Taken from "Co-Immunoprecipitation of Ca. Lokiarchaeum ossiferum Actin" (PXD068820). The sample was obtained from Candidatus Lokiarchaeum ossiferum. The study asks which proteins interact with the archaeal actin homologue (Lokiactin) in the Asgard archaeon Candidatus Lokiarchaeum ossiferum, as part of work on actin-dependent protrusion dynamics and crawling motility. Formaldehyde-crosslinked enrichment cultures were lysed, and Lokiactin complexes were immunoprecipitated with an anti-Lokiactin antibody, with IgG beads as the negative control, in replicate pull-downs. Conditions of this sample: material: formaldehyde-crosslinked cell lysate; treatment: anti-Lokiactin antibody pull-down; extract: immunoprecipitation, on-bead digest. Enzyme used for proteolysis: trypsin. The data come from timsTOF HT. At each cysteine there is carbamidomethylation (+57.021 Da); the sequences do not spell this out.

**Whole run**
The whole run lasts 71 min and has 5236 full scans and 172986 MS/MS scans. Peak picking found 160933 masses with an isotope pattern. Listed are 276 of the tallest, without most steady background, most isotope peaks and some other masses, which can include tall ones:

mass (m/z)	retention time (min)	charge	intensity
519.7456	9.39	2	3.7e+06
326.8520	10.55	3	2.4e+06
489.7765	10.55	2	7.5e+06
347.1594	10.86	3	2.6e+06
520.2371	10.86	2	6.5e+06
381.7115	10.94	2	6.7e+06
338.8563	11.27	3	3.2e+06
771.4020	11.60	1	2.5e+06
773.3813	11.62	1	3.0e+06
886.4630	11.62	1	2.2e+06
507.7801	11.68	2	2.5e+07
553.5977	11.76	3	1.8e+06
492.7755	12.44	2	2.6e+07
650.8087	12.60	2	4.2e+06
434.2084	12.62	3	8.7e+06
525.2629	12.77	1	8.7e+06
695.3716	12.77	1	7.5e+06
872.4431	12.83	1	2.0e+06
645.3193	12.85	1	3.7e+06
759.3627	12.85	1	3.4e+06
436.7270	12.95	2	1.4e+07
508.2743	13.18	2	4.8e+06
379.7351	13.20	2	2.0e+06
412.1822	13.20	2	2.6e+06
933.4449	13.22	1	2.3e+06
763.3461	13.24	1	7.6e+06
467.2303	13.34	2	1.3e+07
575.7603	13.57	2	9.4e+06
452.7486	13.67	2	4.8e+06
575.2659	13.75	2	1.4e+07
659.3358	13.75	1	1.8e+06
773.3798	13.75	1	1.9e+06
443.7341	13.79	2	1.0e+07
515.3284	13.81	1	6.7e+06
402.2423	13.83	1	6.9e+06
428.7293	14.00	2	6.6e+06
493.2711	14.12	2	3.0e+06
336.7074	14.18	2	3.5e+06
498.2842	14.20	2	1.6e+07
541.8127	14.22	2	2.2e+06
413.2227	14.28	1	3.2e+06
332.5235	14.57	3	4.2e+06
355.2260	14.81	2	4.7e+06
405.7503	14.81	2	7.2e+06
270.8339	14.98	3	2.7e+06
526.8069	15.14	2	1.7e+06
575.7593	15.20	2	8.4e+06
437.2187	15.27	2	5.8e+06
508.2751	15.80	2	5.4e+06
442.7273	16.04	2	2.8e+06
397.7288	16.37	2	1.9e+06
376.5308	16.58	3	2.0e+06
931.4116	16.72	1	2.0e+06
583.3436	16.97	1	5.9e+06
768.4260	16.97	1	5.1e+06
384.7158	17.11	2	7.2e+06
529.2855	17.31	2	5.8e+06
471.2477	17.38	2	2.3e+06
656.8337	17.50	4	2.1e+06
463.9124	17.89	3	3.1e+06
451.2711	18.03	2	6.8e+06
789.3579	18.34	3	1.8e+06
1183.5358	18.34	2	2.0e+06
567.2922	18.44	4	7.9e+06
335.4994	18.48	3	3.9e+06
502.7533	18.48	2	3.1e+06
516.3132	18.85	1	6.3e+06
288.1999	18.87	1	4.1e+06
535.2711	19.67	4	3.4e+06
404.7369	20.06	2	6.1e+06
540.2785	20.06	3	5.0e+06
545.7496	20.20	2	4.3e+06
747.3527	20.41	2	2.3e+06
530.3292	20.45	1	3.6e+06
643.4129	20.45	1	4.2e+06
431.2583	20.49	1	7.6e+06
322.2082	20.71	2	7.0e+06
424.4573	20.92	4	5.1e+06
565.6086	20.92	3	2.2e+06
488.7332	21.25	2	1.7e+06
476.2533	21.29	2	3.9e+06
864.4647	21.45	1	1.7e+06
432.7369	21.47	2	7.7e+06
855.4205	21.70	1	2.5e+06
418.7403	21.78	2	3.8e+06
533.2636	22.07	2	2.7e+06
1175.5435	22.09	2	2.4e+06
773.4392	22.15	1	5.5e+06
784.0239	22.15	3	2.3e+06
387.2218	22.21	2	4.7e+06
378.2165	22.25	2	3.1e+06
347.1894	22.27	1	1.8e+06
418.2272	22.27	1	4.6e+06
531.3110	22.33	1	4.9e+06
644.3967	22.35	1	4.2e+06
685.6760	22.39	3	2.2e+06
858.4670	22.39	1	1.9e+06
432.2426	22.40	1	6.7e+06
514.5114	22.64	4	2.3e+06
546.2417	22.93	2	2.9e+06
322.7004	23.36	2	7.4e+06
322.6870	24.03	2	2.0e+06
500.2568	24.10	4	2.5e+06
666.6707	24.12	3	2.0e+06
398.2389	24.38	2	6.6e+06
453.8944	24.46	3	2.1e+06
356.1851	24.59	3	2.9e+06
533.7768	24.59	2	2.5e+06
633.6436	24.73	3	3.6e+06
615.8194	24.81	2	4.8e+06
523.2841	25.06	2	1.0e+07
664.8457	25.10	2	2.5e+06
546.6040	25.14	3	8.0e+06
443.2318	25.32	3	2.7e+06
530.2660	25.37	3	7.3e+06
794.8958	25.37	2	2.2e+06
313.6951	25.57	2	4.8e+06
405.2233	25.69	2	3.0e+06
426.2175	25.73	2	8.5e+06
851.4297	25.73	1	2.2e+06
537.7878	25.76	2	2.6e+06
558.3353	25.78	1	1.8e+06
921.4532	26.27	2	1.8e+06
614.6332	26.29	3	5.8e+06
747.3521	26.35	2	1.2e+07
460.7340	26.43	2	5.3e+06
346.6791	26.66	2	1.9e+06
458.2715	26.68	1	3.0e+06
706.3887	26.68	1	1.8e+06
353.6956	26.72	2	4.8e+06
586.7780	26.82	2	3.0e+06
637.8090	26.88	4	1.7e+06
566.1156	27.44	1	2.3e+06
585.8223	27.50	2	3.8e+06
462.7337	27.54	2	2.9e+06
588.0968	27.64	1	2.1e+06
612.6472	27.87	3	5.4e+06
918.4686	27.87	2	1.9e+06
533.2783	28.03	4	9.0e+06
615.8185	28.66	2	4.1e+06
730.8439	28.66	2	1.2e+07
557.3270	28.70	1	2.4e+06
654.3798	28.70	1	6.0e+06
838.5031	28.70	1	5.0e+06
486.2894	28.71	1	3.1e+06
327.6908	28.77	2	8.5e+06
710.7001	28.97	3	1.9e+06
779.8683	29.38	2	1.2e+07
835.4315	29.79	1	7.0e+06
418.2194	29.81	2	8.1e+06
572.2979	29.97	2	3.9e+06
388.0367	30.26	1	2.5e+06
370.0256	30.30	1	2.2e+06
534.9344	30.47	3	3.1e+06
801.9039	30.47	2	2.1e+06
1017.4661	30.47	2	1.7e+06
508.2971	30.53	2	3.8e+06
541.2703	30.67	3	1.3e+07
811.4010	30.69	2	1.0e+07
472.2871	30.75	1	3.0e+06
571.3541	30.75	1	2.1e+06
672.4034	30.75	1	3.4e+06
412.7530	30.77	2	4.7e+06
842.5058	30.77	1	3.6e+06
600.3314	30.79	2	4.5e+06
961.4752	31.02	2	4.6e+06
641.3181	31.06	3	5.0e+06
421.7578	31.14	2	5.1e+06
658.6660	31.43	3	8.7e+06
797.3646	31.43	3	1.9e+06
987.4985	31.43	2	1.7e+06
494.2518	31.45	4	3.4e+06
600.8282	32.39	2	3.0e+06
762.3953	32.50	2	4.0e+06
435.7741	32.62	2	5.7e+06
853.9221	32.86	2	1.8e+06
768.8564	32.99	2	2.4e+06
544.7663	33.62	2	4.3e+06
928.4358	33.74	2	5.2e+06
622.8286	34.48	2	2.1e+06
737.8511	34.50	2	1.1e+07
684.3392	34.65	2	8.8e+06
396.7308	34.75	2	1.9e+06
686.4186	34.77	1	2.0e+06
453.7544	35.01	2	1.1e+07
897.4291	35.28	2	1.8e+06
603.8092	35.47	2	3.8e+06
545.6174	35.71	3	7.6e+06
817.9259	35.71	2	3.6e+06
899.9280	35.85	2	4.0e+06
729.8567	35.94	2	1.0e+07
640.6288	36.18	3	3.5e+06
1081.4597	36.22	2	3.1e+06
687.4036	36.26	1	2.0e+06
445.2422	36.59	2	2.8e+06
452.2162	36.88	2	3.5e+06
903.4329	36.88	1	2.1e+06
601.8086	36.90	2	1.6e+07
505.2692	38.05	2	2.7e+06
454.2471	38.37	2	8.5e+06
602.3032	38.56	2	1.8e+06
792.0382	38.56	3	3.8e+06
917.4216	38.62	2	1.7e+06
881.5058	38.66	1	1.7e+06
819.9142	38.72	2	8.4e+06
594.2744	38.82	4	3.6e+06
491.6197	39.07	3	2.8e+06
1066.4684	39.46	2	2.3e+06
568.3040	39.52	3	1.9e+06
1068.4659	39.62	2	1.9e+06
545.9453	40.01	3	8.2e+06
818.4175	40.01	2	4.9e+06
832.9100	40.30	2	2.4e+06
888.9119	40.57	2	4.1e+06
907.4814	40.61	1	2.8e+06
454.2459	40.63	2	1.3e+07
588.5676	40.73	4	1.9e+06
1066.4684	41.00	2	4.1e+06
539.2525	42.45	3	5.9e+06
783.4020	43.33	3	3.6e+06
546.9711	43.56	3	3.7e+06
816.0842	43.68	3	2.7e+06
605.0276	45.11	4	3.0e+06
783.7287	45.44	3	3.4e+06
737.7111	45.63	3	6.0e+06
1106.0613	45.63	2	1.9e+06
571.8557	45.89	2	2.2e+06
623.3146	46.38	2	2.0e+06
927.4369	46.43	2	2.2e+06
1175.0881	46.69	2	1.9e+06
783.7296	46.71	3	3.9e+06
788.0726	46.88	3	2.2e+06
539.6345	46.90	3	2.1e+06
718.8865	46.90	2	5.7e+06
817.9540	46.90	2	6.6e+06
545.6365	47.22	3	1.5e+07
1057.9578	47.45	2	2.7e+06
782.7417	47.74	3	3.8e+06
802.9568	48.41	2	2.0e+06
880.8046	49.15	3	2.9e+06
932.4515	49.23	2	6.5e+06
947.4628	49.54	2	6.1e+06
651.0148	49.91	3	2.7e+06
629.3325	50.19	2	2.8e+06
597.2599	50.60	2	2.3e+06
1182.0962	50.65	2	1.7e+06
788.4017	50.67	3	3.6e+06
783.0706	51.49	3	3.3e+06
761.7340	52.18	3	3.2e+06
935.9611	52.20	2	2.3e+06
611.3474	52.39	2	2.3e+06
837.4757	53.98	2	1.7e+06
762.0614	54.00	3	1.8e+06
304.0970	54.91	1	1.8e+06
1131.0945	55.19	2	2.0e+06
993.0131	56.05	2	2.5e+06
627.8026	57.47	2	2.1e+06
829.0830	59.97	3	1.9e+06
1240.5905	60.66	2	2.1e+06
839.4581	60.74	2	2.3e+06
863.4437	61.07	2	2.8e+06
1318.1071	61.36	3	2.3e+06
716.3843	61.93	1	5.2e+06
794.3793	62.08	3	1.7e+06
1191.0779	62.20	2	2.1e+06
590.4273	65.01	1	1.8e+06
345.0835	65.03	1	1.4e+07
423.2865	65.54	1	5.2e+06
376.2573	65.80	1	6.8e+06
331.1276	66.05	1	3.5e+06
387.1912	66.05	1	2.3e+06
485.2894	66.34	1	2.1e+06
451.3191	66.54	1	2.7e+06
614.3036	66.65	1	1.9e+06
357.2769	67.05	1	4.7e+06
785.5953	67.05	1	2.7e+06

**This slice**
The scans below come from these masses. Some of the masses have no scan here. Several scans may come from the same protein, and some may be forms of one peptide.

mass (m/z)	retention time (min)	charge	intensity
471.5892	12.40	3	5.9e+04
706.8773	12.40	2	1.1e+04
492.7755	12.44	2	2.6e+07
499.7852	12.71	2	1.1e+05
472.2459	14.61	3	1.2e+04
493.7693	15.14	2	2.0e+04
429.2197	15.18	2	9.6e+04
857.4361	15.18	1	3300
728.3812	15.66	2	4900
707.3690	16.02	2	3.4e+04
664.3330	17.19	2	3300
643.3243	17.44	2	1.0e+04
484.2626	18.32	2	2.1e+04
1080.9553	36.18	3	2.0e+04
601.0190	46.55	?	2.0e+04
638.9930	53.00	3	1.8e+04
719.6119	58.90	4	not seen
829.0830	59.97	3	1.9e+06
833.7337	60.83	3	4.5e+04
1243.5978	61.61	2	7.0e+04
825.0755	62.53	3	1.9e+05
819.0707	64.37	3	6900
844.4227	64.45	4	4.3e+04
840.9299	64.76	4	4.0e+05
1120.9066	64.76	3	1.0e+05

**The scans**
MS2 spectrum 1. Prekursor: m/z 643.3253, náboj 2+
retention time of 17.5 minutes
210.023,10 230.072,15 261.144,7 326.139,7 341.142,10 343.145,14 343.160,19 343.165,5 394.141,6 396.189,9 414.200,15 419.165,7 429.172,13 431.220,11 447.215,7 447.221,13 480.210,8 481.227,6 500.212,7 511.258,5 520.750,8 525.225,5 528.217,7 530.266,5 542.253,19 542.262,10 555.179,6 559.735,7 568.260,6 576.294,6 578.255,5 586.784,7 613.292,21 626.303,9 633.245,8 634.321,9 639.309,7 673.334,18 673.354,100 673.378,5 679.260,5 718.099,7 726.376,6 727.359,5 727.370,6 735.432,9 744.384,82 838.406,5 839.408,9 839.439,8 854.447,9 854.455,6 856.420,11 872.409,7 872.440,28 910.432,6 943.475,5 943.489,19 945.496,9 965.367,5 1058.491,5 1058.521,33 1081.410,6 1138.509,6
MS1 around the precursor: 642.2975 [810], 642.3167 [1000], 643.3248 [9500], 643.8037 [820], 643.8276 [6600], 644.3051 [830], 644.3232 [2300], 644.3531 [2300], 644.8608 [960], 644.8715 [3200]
Peptide call: LNDAQAPKADN[Deamidated]K - 0.55
Peak identities:
673.354 → y6
744.384 → y7
1058.521 → y10
872.440 → y8
613.292 → b6
943.489 → y9
343.160 → b3
542.253 → b5
414.200 → b4
429.172 → int. NDAQ
854.447 → y8-H2O
634.321 → precursor-H2O++
396.189 → b4-H2O
520.750 → y10-H2O++
586.784 → y11++
326.139 → b3-NH3
576.294 → y5
726.376 → y7-H2O
727.359 → y7-NH3
525.225 → b5-NH3

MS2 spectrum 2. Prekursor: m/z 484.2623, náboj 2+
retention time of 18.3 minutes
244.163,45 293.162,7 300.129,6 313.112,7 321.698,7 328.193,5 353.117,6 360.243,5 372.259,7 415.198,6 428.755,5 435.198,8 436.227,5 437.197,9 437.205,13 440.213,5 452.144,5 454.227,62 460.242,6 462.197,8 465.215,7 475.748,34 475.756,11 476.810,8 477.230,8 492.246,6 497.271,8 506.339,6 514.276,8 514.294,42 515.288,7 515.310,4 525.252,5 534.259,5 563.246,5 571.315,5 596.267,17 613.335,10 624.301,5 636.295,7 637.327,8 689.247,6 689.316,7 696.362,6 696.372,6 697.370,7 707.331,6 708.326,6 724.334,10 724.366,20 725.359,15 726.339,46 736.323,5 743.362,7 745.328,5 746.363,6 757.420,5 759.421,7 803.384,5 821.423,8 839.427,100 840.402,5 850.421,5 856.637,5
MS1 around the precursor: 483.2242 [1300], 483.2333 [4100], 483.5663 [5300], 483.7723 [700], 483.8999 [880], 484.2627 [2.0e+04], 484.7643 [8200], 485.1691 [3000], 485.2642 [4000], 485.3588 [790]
Peptide call: KLN[Ammonia-loss]DAQAPK - 0.65
Peak identities:
839.427 → y8
454.227 → b4
726.339 → y7
244.163 → y2
514.294 → y5
475.748 → precursor-NH3++
724.366 → b7
437.205 → b4-NH3
821.423 → b8
497.271 → y5-NH3
636.295 → b6-NH3
696.362 → a7
708.326 → y7-H2O
707.331 → b7-NH3
436.227 → b4-H2O

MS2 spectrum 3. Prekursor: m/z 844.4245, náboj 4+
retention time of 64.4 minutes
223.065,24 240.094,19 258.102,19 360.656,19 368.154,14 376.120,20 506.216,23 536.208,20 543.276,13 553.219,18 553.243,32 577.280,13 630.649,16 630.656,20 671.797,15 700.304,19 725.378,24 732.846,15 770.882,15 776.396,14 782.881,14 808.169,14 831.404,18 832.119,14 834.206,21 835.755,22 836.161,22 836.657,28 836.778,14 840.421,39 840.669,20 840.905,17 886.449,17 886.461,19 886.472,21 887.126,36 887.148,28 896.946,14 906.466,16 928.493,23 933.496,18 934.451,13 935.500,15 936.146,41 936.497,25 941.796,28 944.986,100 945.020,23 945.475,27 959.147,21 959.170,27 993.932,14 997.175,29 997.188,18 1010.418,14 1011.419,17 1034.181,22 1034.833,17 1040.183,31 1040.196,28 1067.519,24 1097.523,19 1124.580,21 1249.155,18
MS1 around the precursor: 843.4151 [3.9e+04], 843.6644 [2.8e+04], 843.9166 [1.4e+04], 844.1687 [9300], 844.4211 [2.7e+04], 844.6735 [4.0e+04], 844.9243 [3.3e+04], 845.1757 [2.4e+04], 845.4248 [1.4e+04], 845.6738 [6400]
Peptide call: no confident match

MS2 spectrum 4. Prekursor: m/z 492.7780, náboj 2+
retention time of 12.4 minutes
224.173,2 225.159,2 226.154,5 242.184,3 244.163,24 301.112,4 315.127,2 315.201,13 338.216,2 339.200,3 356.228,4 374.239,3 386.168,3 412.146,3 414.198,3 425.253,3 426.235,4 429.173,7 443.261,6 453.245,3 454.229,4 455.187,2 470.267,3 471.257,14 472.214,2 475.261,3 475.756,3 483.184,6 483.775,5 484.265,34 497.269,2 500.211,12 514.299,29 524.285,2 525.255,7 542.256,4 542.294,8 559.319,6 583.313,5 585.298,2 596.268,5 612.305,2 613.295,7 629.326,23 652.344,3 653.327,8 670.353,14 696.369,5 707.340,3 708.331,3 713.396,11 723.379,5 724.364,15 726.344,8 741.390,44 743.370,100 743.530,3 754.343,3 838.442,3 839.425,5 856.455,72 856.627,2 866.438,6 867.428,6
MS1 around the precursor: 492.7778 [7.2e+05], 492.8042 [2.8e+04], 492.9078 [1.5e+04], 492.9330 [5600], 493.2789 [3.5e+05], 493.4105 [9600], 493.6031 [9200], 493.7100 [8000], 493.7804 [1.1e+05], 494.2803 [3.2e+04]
Peptide call: KLNDAQAPK - 0.99
Peak identities:
743.370 → y7
856.455 → y8
741.390 → b7
484.265 → precursor-NH3++
514.299 → y5
244.163 → y2
629.326 → y6
724.364 → b7-NH3
471.257 → b4
670.353 → b6
315.201 → y3
713.396 → a7
726.344 → y7-NH3
542.294 → b5
653.327 → b6-NH3
429.173 → int. NDAQ
443.261 → y4
839.425 → y8-NH3
723.379 → b7-H2O
483.775 → precursor-H2O++
226.154 → y2-H2O
454.229 → b4-NH3
301.112 → int. NDA
356.228 → b3
426.235 → y4-NH3
453.245 → b4-H2O
425.253 → y4-H2O
242.184 → b2
652.344 → b6-H2O
838.442 → b8
339.200 → b3-NH3
414.198 → int. LNDA
386.168 → int. DAQA
524.285 → b5-H2O
497.269 → y5-NH3
338.216 → b3-H2O
224.173 → b2-H2O
612.305 → y6-NH3
225.159 → b2-NH3

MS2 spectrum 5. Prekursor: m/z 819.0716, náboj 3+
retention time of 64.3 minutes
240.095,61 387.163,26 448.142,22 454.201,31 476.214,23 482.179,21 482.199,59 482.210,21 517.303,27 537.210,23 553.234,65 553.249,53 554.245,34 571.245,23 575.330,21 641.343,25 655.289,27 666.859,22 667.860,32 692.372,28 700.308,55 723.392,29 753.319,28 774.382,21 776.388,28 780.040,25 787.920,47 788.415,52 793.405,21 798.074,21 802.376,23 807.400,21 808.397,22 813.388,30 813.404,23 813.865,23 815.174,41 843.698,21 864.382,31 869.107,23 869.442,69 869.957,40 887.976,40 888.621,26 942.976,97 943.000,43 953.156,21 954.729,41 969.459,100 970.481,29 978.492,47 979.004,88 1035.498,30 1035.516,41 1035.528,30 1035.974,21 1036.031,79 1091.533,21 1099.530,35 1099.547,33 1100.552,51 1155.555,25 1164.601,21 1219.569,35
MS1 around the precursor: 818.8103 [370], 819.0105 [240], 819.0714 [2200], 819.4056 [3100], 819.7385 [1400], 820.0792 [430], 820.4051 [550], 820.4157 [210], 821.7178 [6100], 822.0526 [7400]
Peptide call: EQQNAFYEILHLPN[Ammonia-loss]LTEEQR - 0.25; or EQQNAFYEILHLPNLTEEQ[Ammonia-loss]R - 0.10
Peak identities, taking the likeliest candidate:
969.459 → y8
942.976 → y15++
869.442 → y14++
553.234 → b5-H2O
240.095 → b2-H2O
482.199 → b4-H2O
700.308 → b6-H2O
788.415 → y13++ 13C
787.920 → y13++
978.492 → y16++
1035.516 → y17++
1219.569 → b10-NH3
1099.547 → y18++
813.388 → precursor-NH3+++
723.392 → y12++
571.245 → b5

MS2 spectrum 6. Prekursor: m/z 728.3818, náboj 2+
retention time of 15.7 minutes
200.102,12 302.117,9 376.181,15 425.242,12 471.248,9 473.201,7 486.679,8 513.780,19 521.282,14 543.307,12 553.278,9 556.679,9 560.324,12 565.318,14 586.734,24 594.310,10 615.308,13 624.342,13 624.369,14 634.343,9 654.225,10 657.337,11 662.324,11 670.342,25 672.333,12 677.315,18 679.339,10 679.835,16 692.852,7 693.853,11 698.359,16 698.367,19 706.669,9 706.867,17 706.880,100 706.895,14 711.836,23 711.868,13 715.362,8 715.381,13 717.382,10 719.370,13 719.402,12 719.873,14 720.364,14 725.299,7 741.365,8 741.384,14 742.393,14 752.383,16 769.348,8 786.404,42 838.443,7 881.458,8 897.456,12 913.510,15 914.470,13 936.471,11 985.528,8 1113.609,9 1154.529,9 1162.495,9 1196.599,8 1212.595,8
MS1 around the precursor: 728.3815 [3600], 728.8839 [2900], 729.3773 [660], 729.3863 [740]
Relative to scan 4, the neutral mass is about 471.21 Da heavier. Shared peaks include scan 4's b4, b6, b7 and b8. Shifted by that mass: that scan's y2 to 715.381 (y6 here), y3 to 786.404 (y7 here), y4 to 914.470 (y8 here).
Peptide call: KLNDAQAPKADNK[Carbamyl] - 0.50; or KLNDAQAPK[Carbamyl]ADNK - 0.35
Peak identities, taking the likeliest candidate:
786.404 → y7
670.342 → b6
698.359 → y6-NH3
741.384 → b7
719.873 → precursor-NH3++
914.470 → y8
719.370 → precursor-H2O++
715.381 → y6
897.456 → y8-NH3
471.248 → b4
473.201 → y4-NH3
838.443 → b8

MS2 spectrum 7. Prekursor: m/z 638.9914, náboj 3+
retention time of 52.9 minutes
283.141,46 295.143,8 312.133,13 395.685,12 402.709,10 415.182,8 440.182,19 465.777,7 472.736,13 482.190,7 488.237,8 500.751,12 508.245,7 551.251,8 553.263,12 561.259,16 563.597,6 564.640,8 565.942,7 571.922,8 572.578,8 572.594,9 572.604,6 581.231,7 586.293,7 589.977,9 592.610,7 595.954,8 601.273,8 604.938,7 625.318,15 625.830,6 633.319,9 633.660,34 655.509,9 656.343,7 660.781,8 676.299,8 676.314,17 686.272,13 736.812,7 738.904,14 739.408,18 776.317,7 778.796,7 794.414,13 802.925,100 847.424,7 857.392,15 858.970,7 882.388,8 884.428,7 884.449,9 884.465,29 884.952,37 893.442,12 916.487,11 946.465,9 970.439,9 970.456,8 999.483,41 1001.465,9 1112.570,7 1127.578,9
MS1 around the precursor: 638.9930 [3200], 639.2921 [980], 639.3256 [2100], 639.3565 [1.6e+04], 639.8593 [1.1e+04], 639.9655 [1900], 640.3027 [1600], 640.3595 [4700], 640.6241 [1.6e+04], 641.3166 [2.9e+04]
Peptide call: FYEILHLPNLNEEQR - 0.99
Peak identities:
802.925 → y13++
283.141 → a2
999.483 → y8
440.182 → b3
561.259 → y4
625.318 → y10++
794.414 → y13-NH3++
553.263 → b4
916.487 → b7
633.319 → precursor-NH3+++
1127.578 → b9
884.449 → y14++
1112.570 → y9
884.428 → y7-H2O

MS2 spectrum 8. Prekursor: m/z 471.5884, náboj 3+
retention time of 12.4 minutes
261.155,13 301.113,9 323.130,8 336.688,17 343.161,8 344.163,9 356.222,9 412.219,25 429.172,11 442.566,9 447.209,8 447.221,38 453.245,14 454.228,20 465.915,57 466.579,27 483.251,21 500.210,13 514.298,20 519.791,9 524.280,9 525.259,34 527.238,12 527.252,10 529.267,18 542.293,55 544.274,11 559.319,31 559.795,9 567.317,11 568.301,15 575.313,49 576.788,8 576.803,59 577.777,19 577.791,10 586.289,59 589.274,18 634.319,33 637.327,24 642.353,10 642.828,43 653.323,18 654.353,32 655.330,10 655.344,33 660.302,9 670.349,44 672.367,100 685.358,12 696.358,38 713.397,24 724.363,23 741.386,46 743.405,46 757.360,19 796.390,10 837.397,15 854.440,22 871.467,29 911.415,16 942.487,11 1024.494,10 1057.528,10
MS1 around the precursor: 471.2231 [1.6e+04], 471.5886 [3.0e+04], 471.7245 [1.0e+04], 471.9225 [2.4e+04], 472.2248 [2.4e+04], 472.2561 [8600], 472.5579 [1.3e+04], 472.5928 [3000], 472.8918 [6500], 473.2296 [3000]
Relative to scan 4, this peptide measures about 428.20 Da heavier. Recurring here: scan 4's b5, b6 and b7. Moved by the same mass: scan 4's y2 to 672.367 (y6 here), y3 to 743.405 (y7 here), y4 to 871.467 (y8 here), y5 to 942.487 (y9 here), y6 to 1057.528 (y10 here).
Peptide call: KLNDAQAPKADNK - 0.99
Peak identities:
672.367 → y6
586.289 → y11++
576.803 → b11++
465.915 → precursor-NH3+++
542.293 → b5
575.313 → y5
741.386 → b7
743.405 → y7
670.349 → b6
642.828 → y12++
447.221 → y4
525.259 → b5-NH3
655.344 → y6-NH3
634.319 → y12-NH3++
654.353 → y6-H2O
871.467 → y8
412.219 → int. PKAD
713.397 → a7
724.363 → b7-NH3
854.440 → y8-NH3
514.298 → a5
454.228 → b4-NH3
577.777 → y11-NH3++
653.323 → b6-NH3
529.267 → y10++
336.688 → y6++
453.245 → b4-H2O
261.155 → y2
942.487 → y9
429.172 → int. NDAQ
1057.528 → y10
642.353 → a6
524.280 → b5-H2O
301.113 → int. NDA
343.161 → int. LND

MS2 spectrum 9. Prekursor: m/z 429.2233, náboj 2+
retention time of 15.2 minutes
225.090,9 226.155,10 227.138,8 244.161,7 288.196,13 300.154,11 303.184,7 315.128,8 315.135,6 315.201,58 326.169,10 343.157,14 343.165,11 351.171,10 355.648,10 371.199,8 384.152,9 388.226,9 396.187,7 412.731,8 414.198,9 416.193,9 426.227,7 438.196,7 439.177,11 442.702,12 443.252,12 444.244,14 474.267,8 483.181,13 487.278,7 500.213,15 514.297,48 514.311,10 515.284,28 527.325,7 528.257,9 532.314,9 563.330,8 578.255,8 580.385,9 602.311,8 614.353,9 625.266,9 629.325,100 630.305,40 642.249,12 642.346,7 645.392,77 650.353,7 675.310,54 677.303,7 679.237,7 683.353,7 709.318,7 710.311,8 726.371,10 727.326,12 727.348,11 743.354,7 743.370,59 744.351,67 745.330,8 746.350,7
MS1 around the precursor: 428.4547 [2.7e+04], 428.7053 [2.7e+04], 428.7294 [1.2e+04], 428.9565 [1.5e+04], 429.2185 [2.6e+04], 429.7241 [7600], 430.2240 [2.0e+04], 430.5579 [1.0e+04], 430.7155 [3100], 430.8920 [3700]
Peptide call: LNDAQ[Deamidated]APK - 0.98
Peak identities:
744.351 → y7
315.201 → y3
630.305 → y6
515.284 → y5
444.244 → y4
727.326 → y7-NH3
343.165 → b3
226.155 → y2-H2O
414.198 → b4
227.138 → y2-NH3
396.187 → b4-H2O
244.161 → y2

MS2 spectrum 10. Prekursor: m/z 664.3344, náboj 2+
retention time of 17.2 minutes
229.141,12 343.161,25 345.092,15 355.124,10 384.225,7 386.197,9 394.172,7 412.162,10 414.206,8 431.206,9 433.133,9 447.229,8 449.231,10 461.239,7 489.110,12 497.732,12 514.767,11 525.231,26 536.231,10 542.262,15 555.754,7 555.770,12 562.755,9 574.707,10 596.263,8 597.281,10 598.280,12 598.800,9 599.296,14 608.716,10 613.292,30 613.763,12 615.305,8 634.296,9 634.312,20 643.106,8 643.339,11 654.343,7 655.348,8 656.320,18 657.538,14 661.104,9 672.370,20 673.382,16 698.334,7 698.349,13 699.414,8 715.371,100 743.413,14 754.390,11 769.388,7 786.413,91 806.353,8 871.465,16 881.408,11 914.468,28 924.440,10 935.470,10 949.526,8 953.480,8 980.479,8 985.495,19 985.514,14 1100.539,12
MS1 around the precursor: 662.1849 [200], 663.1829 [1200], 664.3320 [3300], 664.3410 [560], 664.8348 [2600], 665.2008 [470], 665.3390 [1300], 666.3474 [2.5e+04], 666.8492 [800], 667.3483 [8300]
Peptide call: LNDAQAPK[Carbamyl]ADNK - 0.40
Peak identities:
715.371 → y6
786.413 → y7
613.292 → b6
914.468 → y8
525.231 → b5-NH3
343.161 → b3
542.262 → b5
985.514 → y9
698.349 → y6-NH3
1100.539 → y10
935.470 → b9-NH3
449.231 → y8-NH3++
596.263 → b6-NH3
414.206 → b4
769.388 → y7-NH3

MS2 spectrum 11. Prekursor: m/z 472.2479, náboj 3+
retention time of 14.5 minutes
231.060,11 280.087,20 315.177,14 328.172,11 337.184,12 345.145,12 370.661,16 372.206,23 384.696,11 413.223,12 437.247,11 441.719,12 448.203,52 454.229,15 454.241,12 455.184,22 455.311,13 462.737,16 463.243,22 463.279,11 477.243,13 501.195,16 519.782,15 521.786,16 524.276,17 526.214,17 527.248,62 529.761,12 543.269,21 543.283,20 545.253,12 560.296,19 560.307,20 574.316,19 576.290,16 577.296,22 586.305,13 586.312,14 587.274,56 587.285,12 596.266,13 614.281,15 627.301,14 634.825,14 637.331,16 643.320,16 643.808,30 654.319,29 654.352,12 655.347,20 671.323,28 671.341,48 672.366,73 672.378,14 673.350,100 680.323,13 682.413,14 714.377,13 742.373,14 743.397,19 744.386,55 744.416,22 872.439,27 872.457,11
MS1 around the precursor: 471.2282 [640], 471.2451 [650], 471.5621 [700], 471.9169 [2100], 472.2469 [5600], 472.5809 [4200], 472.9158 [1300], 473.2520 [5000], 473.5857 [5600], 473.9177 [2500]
Peptide call: KLN[Deamidated]DAQAPKADN[Deamidated]K - 0.95
Peak identities:
673.350 → y6
527.248 → int. PKADN[Deamidated]
587.274 → y11++
744.386 → y7
448.203 → y4
671.341 → b6
643.808 → y12++
654.319 → b6-NH3
872.439 → y8
463.243 → y9-H2O++
577.296 → b11++
655.347 → y6-H2O
543.283 → b5
576.290 → y5
519.782 → b10++
454.229 → b4-H2O
742.373 → b7
714.377 → a7
529.761 → y10++
337.184 → y6++
328.172 → y6-H2O++
231.060 → int. N[Deamidated]D

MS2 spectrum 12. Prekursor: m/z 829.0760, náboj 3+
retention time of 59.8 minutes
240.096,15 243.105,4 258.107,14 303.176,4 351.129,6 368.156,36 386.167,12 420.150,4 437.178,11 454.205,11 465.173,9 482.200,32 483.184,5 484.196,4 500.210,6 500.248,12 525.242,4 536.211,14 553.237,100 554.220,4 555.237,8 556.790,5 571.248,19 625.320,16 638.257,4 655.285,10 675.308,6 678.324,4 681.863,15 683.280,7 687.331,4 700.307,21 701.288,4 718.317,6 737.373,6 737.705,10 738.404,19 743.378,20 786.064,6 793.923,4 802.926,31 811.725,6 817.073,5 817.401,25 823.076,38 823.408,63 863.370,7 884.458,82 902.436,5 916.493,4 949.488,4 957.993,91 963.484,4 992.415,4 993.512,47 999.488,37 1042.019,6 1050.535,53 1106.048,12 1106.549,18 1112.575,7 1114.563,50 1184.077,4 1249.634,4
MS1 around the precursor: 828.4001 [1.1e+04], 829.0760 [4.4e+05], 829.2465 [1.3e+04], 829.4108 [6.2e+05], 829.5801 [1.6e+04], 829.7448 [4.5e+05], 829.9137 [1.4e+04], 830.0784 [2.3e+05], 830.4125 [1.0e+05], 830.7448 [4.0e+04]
Against scan 7, this peptide measures about 570.25 Da heavier. Shared peaks include scan 7's y8, y9, y10++, y13++ and y14++.
Peptide call: EQQNAFYEILHLPNLNEEQR - 0.99
Peak identities:
553.237 → b5-H2O
957.993 → y15++
884.458 → y14++
823.408 → precursor-NH3+++
1050.535 → y17++
1114.563 → y18++
993.512 → y16++
823.076 → precursor-H2O+++
999.488 → y8
368.156 → b3-H2O
482.200 → b4-H2O
802.926 → y13++
700.307 → b6-H2O
743.378 → y18+++
571.248 → b5
738.404 → y12++
1106.549 → y18-NH3++ 13C
625.320 → y10++
681.863 → y11++
240.096 → b2-H2O
258.107 → b2
500.248 → y8++
1106.048 → y18-NH3++
386.167 → b3
1112.575 → y9
863.370 → b7-H2O
500.210 → b4
675.308 → y5
786.064 → y19+++
718.317 → b6
1042.019 → y17-NH3++
483.184 → b4-NH3
902.436 → y7
556.790 → y9++
992.415 → b8-H2O
678.324 → b11-H2O++
687.331 → b11++
554.220 → b5-NH3
303.176 → y2
1249.634 → y10
793.923 → y13-H2O++
701.288 → b6-NH3

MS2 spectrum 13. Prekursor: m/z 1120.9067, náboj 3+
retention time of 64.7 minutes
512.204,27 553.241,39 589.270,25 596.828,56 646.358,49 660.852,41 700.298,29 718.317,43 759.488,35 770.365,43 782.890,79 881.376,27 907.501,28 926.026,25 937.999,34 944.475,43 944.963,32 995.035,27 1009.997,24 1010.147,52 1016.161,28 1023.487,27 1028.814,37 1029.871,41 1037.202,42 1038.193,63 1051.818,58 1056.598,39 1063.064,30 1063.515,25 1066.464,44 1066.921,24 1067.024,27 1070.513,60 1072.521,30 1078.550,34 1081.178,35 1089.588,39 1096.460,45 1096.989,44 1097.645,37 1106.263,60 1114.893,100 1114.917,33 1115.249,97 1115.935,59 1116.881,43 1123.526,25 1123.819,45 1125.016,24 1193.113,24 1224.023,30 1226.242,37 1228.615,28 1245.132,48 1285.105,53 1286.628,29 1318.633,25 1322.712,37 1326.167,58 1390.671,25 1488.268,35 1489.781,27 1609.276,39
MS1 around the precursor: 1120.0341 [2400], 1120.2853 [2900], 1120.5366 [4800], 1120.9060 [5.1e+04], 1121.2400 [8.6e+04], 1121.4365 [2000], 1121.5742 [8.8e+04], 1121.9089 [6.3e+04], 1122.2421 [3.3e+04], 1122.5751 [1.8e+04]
Peptide call: EQQNAFYEILHLPNLTEEQRN[Deamidated]GFIQSLK - 0.55; or EQQNAFYEILHLPNLTEEQRNGFIQ[Deamidated]SLK - 0.10
Peak identities, taking the likeliest candidate:
1114.893 → precursor-H2O+++
1285.105 → b21++
718.317 → b6
660.852 → y11++
553.241 → b5-H2O
1488.268 → y25++
937.999 → y16++
1063.064 → y18++
700.298 → b6-H2O
907.501 → y8
881.376 → b7
1123.526 → b9

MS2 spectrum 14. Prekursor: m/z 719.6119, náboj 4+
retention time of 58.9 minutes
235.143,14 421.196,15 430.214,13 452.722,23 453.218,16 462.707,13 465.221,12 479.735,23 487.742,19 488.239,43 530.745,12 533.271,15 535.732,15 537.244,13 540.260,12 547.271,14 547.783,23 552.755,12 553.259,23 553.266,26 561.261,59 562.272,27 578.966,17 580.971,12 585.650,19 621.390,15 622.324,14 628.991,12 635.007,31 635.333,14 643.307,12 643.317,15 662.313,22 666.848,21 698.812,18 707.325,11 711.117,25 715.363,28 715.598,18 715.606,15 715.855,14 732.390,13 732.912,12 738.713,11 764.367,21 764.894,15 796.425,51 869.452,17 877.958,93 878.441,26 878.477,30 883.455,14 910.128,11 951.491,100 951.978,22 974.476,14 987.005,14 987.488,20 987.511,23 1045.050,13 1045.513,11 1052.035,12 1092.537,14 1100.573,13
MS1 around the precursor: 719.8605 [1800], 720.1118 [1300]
Peptide call: FNK[Methyl]EQQNAFYEILHLPNLTEEQR - 0.20; or FNKE[Methyl]QQNAFYEILHLPNLTEEQR - 0.20
Peak identities, taking the likeliest candidate:
951.491 → y15++
877.958 → y14++
561.261 → y4
796.425 → y13++
715.363 → precursor-NH3++++
553.266 → int. FYEI
987.511 → y16++ 13C
662.313 → y5
666.848 → y11-NH3++
487.742 → b8++
585.650 → y14+++
698.812 → b11-NH3++
869.452 → y14-NH3++
533.271 → b4
643.317 → b5-H2O
987.005 → y16++
974.476 → b8
552.755 → b9-NH3++
738.713 → b18+++
707.325 → b11++
910.128 → y22+++

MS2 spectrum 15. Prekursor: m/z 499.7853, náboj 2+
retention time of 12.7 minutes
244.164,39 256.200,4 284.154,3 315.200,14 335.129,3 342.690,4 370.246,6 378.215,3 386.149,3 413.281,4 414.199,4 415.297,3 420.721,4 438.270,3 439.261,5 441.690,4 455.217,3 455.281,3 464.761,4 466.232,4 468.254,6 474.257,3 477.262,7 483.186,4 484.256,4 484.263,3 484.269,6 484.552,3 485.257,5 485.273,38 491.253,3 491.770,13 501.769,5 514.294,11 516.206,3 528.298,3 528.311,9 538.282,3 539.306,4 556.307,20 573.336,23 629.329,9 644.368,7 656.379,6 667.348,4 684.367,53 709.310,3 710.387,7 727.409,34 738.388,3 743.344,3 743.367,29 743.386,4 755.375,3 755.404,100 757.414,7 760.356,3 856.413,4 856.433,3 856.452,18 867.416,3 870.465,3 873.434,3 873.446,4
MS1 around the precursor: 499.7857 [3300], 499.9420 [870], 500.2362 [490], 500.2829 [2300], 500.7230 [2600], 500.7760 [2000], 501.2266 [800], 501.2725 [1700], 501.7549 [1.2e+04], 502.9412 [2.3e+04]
Relative to scan 4, the neutral mass is about 14.01 Da heavier. The peaks in common include scan 4's y2, y3, y5, y6, y7 and y8. Shifted by that mass: scan 4's b2 to 256.200, b3 to 370.246, b4 to 485.273, b5 to 556.307, b6 to 684.367.
Peptide call: K[Methyl]LNDAQAPK - 0.90
Peak identities:
755.404 → b7
684.367 → b6
244.164 → y2
485.273 → b4
727.409 → a7
743.367 → y7
556.307 → b5
856.452 → y8
315.200 → y3
514.294 → y5
629.329 → y6
528.311 → a5
468.254 → b4-NH3
370.246 → b3
342.690 → b6++
667.348 → b6-NH3
414.199 → int. LNDA
256.200 → b2
738.388 → b7-NH3

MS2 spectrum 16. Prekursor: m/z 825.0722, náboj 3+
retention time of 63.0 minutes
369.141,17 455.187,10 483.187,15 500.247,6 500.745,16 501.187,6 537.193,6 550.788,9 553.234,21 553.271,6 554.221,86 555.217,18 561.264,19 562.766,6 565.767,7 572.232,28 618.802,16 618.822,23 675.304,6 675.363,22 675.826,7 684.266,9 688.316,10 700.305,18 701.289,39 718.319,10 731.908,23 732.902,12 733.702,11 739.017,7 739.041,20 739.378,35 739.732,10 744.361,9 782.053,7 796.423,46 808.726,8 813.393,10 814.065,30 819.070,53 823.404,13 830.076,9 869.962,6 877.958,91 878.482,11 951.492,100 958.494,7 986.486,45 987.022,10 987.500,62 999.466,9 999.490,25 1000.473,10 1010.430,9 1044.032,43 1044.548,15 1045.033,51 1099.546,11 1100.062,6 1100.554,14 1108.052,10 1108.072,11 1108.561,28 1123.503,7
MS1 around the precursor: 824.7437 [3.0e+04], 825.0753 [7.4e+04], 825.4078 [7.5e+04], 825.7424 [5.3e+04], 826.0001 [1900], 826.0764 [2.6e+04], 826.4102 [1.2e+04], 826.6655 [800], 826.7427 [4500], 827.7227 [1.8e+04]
Peptide call: EQQ[Deamidated]NAFYEILHLPNLTEEQR - 0.40; or EQ[Deamidated]QNAFYEILHLPNLTEEQR - 0.40; or EQQNAFYEILHLPNLTEEQR with an M+1 precursor - 0.15
Peak identities, taking the likeliest candidate:
951.492 → y15++
877.958 → y14++
554.221 → b5-H2O
819.070 → precursor-H2O+++
796.423 → y13++
986.486 → y8
1044.032 → y17++
701.289 → b6-H2O
572.232 → b5
1108.561 → y18++
618.822 → y10++
731.908 → y12++
675.363 → y11++
561.264 → y4
369.141 → b3-H2O
483.187 → b4-H2O
1099.546 → y18-H2O++
987.022 → y16++
744.361 → b12++
782.053 → y19+++
501.187 → b4

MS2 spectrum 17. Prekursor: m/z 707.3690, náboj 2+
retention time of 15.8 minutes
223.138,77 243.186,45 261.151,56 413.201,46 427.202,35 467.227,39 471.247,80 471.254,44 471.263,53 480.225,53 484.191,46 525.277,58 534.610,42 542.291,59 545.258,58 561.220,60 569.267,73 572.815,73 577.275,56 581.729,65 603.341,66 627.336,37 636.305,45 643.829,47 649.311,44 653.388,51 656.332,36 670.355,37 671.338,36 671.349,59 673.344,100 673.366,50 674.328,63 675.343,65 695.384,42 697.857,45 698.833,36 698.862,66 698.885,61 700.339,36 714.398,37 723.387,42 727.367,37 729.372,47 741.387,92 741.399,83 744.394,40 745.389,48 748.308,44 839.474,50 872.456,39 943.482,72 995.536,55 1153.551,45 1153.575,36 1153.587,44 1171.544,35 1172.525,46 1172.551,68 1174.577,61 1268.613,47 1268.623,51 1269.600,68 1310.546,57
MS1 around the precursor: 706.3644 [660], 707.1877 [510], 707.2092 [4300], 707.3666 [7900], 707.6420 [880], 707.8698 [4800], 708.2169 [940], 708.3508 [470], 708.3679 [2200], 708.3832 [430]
Peptide call: no reliable match

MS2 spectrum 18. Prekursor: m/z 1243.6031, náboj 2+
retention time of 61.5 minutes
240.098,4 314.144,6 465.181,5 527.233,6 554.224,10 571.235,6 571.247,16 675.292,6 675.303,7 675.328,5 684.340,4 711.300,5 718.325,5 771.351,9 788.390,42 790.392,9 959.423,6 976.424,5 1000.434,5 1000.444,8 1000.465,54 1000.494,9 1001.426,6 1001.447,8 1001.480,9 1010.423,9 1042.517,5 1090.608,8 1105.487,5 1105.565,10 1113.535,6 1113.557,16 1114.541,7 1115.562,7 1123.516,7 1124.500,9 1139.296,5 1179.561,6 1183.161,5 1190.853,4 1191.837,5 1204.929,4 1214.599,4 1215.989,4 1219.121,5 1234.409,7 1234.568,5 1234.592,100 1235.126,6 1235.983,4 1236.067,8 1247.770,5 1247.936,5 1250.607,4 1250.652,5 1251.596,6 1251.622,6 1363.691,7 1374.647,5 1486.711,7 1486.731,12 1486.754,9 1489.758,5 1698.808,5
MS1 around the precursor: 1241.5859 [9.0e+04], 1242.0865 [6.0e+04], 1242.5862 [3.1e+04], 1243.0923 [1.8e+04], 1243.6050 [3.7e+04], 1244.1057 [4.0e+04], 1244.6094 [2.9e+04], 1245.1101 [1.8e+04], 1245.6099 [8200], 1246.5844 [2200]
Relative to scan 12, this peptide measures about 0.99 Da heavier. Recurring here: scan 12's b5, b6 and y5. Shifted by that mass: that scan's y8 to 1000.465, y9 to 1113.557, y10 to 1250.607.
Peptide call: EQQNAFYEILHLPN[Deamidated]LNEEQR - 0.90
Peak identities:
1234.592 → precursor-H2O++
1000.465 → y8
788.390 → y6
1113.557 → y9
571.247 → b5
1486.731 → b12
554.224 → b5-NH3
1010.423 → b8
771.351 → y6-NH3
1123.516 → b9
1363.691 → y11
675.303 → y5
314.144 → int. QNA
718.325 → b6
1105.487 → b9-H2O
1698.808 → b14
1042.517 → y17-NH3++
240.098 → b2-H2O
1250.607 → y10

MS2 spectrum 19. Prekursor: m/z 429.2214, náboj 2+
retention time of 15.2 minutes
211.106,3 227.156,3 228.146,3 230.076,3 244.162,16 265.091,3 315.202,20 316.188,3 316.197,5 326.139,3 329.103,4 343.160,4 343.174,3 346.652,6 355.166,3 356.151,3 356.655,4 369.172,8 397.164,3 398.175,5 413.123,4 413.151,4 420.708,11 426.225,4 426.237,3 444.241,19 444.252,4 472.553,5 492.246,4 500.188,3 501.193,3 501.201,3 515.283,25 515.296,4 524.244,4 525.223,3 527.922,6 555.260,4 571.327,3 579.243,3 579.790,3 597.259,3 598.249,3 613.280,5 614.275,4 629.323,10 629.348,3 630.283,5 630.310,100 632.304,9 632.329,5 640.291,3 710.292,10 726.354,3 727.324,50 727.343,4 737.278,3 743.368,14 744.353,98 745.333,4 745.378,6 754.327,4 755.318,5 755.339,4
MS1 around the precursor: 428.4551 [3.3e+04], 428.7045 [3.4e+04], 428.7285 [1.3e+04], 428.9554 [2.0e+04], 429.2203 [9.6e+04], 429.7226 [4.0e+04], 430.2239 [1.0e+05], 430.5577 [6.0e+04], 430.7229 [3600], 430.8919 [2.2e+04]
The same precursor as scan 9 and at about the same time. The peaks in common include scan 9's b3, y2, y3, y4, y5, y6 and y7.
Peptide call: LNDAQ[Deamidated]APK - 0.99
Peak identities:
630.310 → y6
744.353 → y7
727.324 → y7-NH3
515.283 → y5
315.202 → y3
444.241 → y4
244.162 → y2
420.708 → precursor-NH3++
613.280 → y6-NH3
614.275 → b6
343.160 → b3
597.259 → b6-NH3
397.164 → b4-NH3
525.223 → b5-H2O
211.106 → b2-NH3
326.139 → b3-NH3
726.354 → y7-H2O
230.076 → int. ND

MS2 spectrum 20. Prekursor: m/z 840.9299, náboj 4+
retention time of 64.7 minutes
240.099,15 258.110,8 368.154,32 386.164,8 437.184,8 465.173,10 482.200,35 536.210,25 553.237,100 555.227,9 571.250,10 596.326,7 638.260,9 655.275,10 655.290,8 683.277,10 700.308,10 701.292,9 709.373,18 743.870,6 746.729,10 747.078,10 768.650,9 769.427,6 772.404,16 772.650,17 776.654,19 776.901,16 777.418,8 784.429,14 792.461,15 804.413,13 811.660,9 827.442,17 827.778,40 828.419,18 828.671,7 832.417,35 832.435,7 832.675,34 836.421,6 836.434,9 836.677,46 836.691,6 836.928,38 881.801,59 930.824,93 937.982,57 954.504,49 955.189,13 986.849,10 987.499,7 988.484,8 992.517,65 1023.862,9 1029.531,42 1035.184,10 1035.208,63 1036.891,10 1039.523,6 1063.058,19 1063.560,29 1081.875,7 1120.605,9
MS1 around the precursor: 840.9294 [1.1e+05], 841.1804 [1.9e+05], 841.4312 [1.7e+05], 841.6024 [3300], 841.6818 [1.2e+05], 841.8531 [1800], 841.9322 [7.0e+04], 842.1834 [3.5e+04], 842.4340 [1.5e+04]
Peptide call: EQQNAFYEILHLPNLTEEQRN[Deamidated]GFIQSLK - 0.75; or EQQNAFYEILHLPNLTEEQ[Deamidated]RNGFIQSLK - 0.10
Peak identities, taking the likeliest candidate:
553.237 → b5-H2O
930.824 → y23+++
992.517 → y25+++
1035.208 → y26+++
881.801 → y22+++
937.982 → y16++
954.504 → y24+++
836.677 → precursor-NH3++++
827.778 → y21+++ 13C
836.928 → precursor-NH3++++ 13C
482.200 → b4-H2O
368.154 → b3-H2O
1063.560 → y18++ 13C
1063.058 → y18++
776.654 → y26++++
827.442 → y21+++
776.901 → y26++++ 13C
240.099 → b2-H2O
792.461 → y7
784.429 → y20+++
571.250 → b5
746.729 → y19+++
700.308 → b6-H2O
701.292 → b6-NH3
258.110 → b2
386.164 → b3
596.326 → y10++
832.435 → y14++
743.870 → b12++
836.421 → precursor-H2O++++

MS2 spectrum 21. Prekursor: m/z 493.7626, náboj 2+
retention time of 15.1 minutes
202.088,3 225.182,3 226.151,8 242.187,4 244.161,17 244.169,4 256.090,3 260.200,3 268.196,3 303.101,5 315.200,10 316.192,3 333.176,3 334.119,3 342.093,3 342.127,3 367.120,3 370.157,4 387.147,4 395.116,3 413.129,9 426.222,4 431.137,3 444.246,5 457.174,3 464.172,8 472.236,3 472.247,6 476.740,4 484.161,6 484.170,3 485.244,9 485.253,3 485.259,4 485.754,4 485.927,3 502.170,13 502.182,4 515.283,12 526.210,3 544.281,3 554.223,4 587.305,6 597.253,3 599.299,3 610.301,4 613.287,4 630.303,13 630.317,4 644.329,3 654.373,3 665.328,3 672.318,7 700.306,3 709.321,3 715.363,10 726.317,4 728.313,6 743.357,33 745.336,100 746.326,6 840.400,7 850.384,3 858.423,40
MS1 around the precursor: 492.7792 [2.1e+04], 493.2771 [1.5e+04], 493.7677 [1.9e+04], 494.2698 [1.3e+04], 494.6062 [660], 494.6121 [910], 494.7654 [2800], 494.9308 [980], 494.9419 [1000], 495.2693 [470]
Relative to scan 4, the neutral mass is about 1.97 Da heavier. Recurring here: that scan's b2, y2 and y3. Moved by the same mass: scan 4's b6 to 672.318, b7 to 743.357, b8 to 840.400, y7 to 745.336, y8 to 858.423.
Peptide call: KLN[Deamidated]DAQ[Deamidated]APK - 0.99
Peak identities:
745.336 → y7
858.423 → y8
743.357 → b7
630.303 → y6
515.283 → y5
315.200 → y3
715.363 → a7
485.244 → precursor-NH3++
840.400 → b8
672.318 → b6
728.313 → y7-NH3
444.246 → y4
726.317 → b7-NH3
613.287 → y6-NH3
244.169 → y2
242.187 → b2
644.329 → a6
472.236 → b4

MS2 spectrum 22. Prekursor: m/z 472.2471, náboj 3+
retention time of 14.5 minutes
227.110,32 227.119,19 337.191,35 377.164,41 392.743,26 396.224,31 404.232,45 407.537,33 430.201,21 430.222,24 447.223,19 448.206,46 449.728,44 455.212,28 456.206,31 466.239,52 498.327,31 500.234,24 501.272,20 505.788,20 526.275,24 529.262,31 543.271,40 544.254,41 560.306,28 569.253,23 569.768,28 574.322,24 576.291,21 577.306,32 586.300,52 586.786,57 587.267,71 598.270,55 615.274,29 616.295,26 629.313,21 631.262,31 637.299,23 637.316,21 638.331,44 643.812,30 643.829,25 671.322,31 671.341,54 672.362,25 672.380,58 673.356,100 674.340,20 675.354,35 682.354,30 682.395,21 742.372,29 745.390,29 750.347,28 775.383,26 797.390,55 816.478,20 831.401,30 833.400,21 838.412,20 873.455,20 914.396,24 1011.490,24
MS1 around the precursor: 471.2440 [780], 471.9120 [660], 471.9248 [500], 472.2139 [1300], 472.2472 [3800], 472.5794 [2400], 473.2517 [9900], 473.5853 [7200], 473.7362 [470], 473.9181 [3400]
Same precursor as scan 11 and at about the same time. Shared peaks include that scan's b6, b7, b11++, y4, y5, y6, y11++ and y12++.
Peptide call: KLN[Deamidated]DAQAPKADN[Deamidated]K - 0.95
Peak identities:
673.356 → y6
587.267 → y11++
671.341 → b6
466.239 → precursor-H2O+++
448.206 → y4
377.164 → y3
543.271 → b5
577.306 → b11++
643.812 → y12++
742.372 → b7
455.212 → b4-NH3
430.201 → y4-H2O
576.291 → y5

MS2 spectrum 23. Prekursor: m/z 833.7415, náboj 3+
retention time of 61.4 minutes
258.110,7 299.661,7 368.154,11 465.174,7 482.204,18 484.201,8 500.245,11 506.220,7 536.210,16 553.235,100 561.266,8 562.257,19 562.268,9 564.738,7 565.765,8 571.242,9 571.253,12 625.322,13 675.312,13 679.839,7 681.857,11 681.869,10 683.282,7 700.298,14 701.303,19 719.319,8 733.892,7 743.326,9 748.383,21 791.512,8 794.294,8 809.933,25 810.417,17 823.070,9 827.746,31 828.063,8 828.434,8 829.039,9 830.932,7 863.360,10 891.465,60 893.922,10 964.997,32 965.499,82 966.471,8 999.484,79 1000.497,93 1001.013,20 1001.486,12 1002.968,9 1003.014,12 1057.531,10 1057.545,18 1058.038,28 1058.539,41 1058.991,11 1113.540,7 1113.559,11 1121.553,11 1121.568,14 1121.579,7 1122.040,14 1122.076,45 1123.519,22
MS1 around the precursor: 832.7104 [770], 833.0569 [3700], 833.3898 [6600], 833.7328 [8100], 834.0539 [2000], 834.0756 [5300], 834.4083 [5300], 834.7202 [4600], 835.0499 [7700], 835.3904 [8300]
Compared with scan 12, this peptide measures about 14.00 Da heavier. Recurring here: that scan's b2, b5, y5, y8, y8++, y10++ and y11++. Moved by the same mass, divided by the ion's charge: scan 12's y13++ to 809.933, y14++ to 891.465, y15++ to 964.997, y16++ to 1000.497, y17++ to 1057.531.
Peptide call: EQQNAFYE[Methyl]ILHLPNLNEEQR - 0.85
Peak identities:
553.235 → b5-H2O
1000.497 → y16++
999.484 → y8
891.465 → y14++
964.997 → y15++
827.746 → precursor-H2O+++
809.933 → y13++
482.204 → b4-H2O
1121.568 → y18++
700.298 → b6-H2O
625.322 → y10++
675.312 → y5
500.245 → y8++
368.154 → b3-H2O
681.857 → y11++
863.360 → b7-H2O
1057.531 → y17++
571.242 → b5
561.266 → y4
828.063 → precursor-NH3+++
258.110 → b2

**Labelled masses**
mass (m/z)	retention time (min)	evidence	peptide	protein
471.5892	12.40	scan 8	KLNDAQAPKADNK	spa of Staphylococcus aureus, a contaminant
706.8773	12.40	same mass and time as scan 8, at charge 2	KLNDAQAPKADNK	spa of Staphylococcus aureus, a contaminant
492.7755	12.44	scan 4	KLNDAQAPK	spa of Staphylococcus aureus, a contaminant
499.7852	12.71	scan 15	K[Methyl]LNDAQAPK	spa of Staphylococcus aureus, a contaminant
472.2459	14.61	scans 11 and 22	KLN[Deamidated]DAQAPKADN[Deamidated]K	spa of Staphylococcus aureus, a contaminant
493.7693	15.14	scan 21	KLN[Deamidated]DAQ[Deamidated]APK	spa of Staphylococcus aureus, a contaminant
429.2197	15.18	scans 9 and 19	LNDAQ[Deamidated]APK	spa of Staphylococcus aureus, a contaminant
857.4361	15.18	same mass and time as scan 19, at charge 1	LNDAQ[Deamidated]APK	spa of Staphylococcus aureus, a contaminant
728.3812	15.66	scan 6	KLNDAQAPKADNK[Carbamyl] (site uncertain)	spa of Staphylococcus aureus, a contaminant
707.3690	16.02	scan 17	not assigned	-
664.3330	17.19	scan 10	LNDAQAPK[Carbamyl]ADNK (only a guess)	spa of Staphylococcus aureus, a contaminant, if the peptide is right
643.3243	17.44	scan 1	LNDAQAPKADN[Deamidated]K (uncertain)	spa of Staphylococcus aureus, a contaminant, if the peptide is right
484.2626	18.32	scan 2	KLN[Ammonia-loss]DAQAPK (uncertain)	spa of Staphylococcus aureus, a contaminant, if the peptide is right
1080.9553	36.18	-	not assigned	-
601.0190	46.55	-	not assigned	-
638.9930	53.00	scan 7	FYEILHLPNLNEEQR	spa of Staphylococcus aureus, a contaminant
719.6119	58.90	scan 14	FNK[Methyl]EQQNAFYEILHLPNLTEEQR (only a guess)	spa of Staphylococcus aureus, a contaminant, if the peptide is right
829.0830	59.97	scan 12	EQQNAFYEILHLPNLNEEQR	spa of Staphylococcus aureus, a contaminant
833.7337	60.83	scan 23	EQQNAFYE[Methyl]ILHLPNLNEEQR	spa of Staphylococcus aureus, a contaminant
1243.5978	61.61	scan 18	EQQNAFYEILHLPN[Deamidated]LNEEQR	spa of Staphylococcus aureus, a contaminant
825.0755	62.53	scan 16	EQQ[Deamidated]NAFYEILHLPNLTEEQR (modification uncertain)	spa of Staphylococcus aureus, a contaminant
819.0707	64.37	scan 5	EQQNAFYEILHLPN[Ammonia-loss]LTEEQR (only a guess)	spa of Staphylococcus aureus, a contaminant, if the peptide is right
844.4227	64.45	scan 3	not assigned	-
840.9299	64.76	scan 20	EQQNAFYEILHLPNLTEEQRN[Deamidated]GFIQSLK (site uncertain)	spa of Staphylococcus aureus, a contaminant
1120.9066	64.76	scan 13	EQQNAFYEILHLPNLTEEQRN[Deamidated]GFIQSLK (uncertain)	spa of Staphylococcus aureus, a contaminant, if the peptide is right

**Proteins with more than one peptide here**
- Scans 4, 6, 7, 8, 9, 11, 12, 15, 16, 18, 19, 20, 21, 22 and 23: 7 peptides of Immunoglobulin G-binding protein A (spa, P38507, Staphylococcus aureus), a common contaminant. These scans cover residues 219-238, 261-273 and 277-304 of its 508 residues. Scans 1, 2, 5, 10, 13 and 14 may belong here too.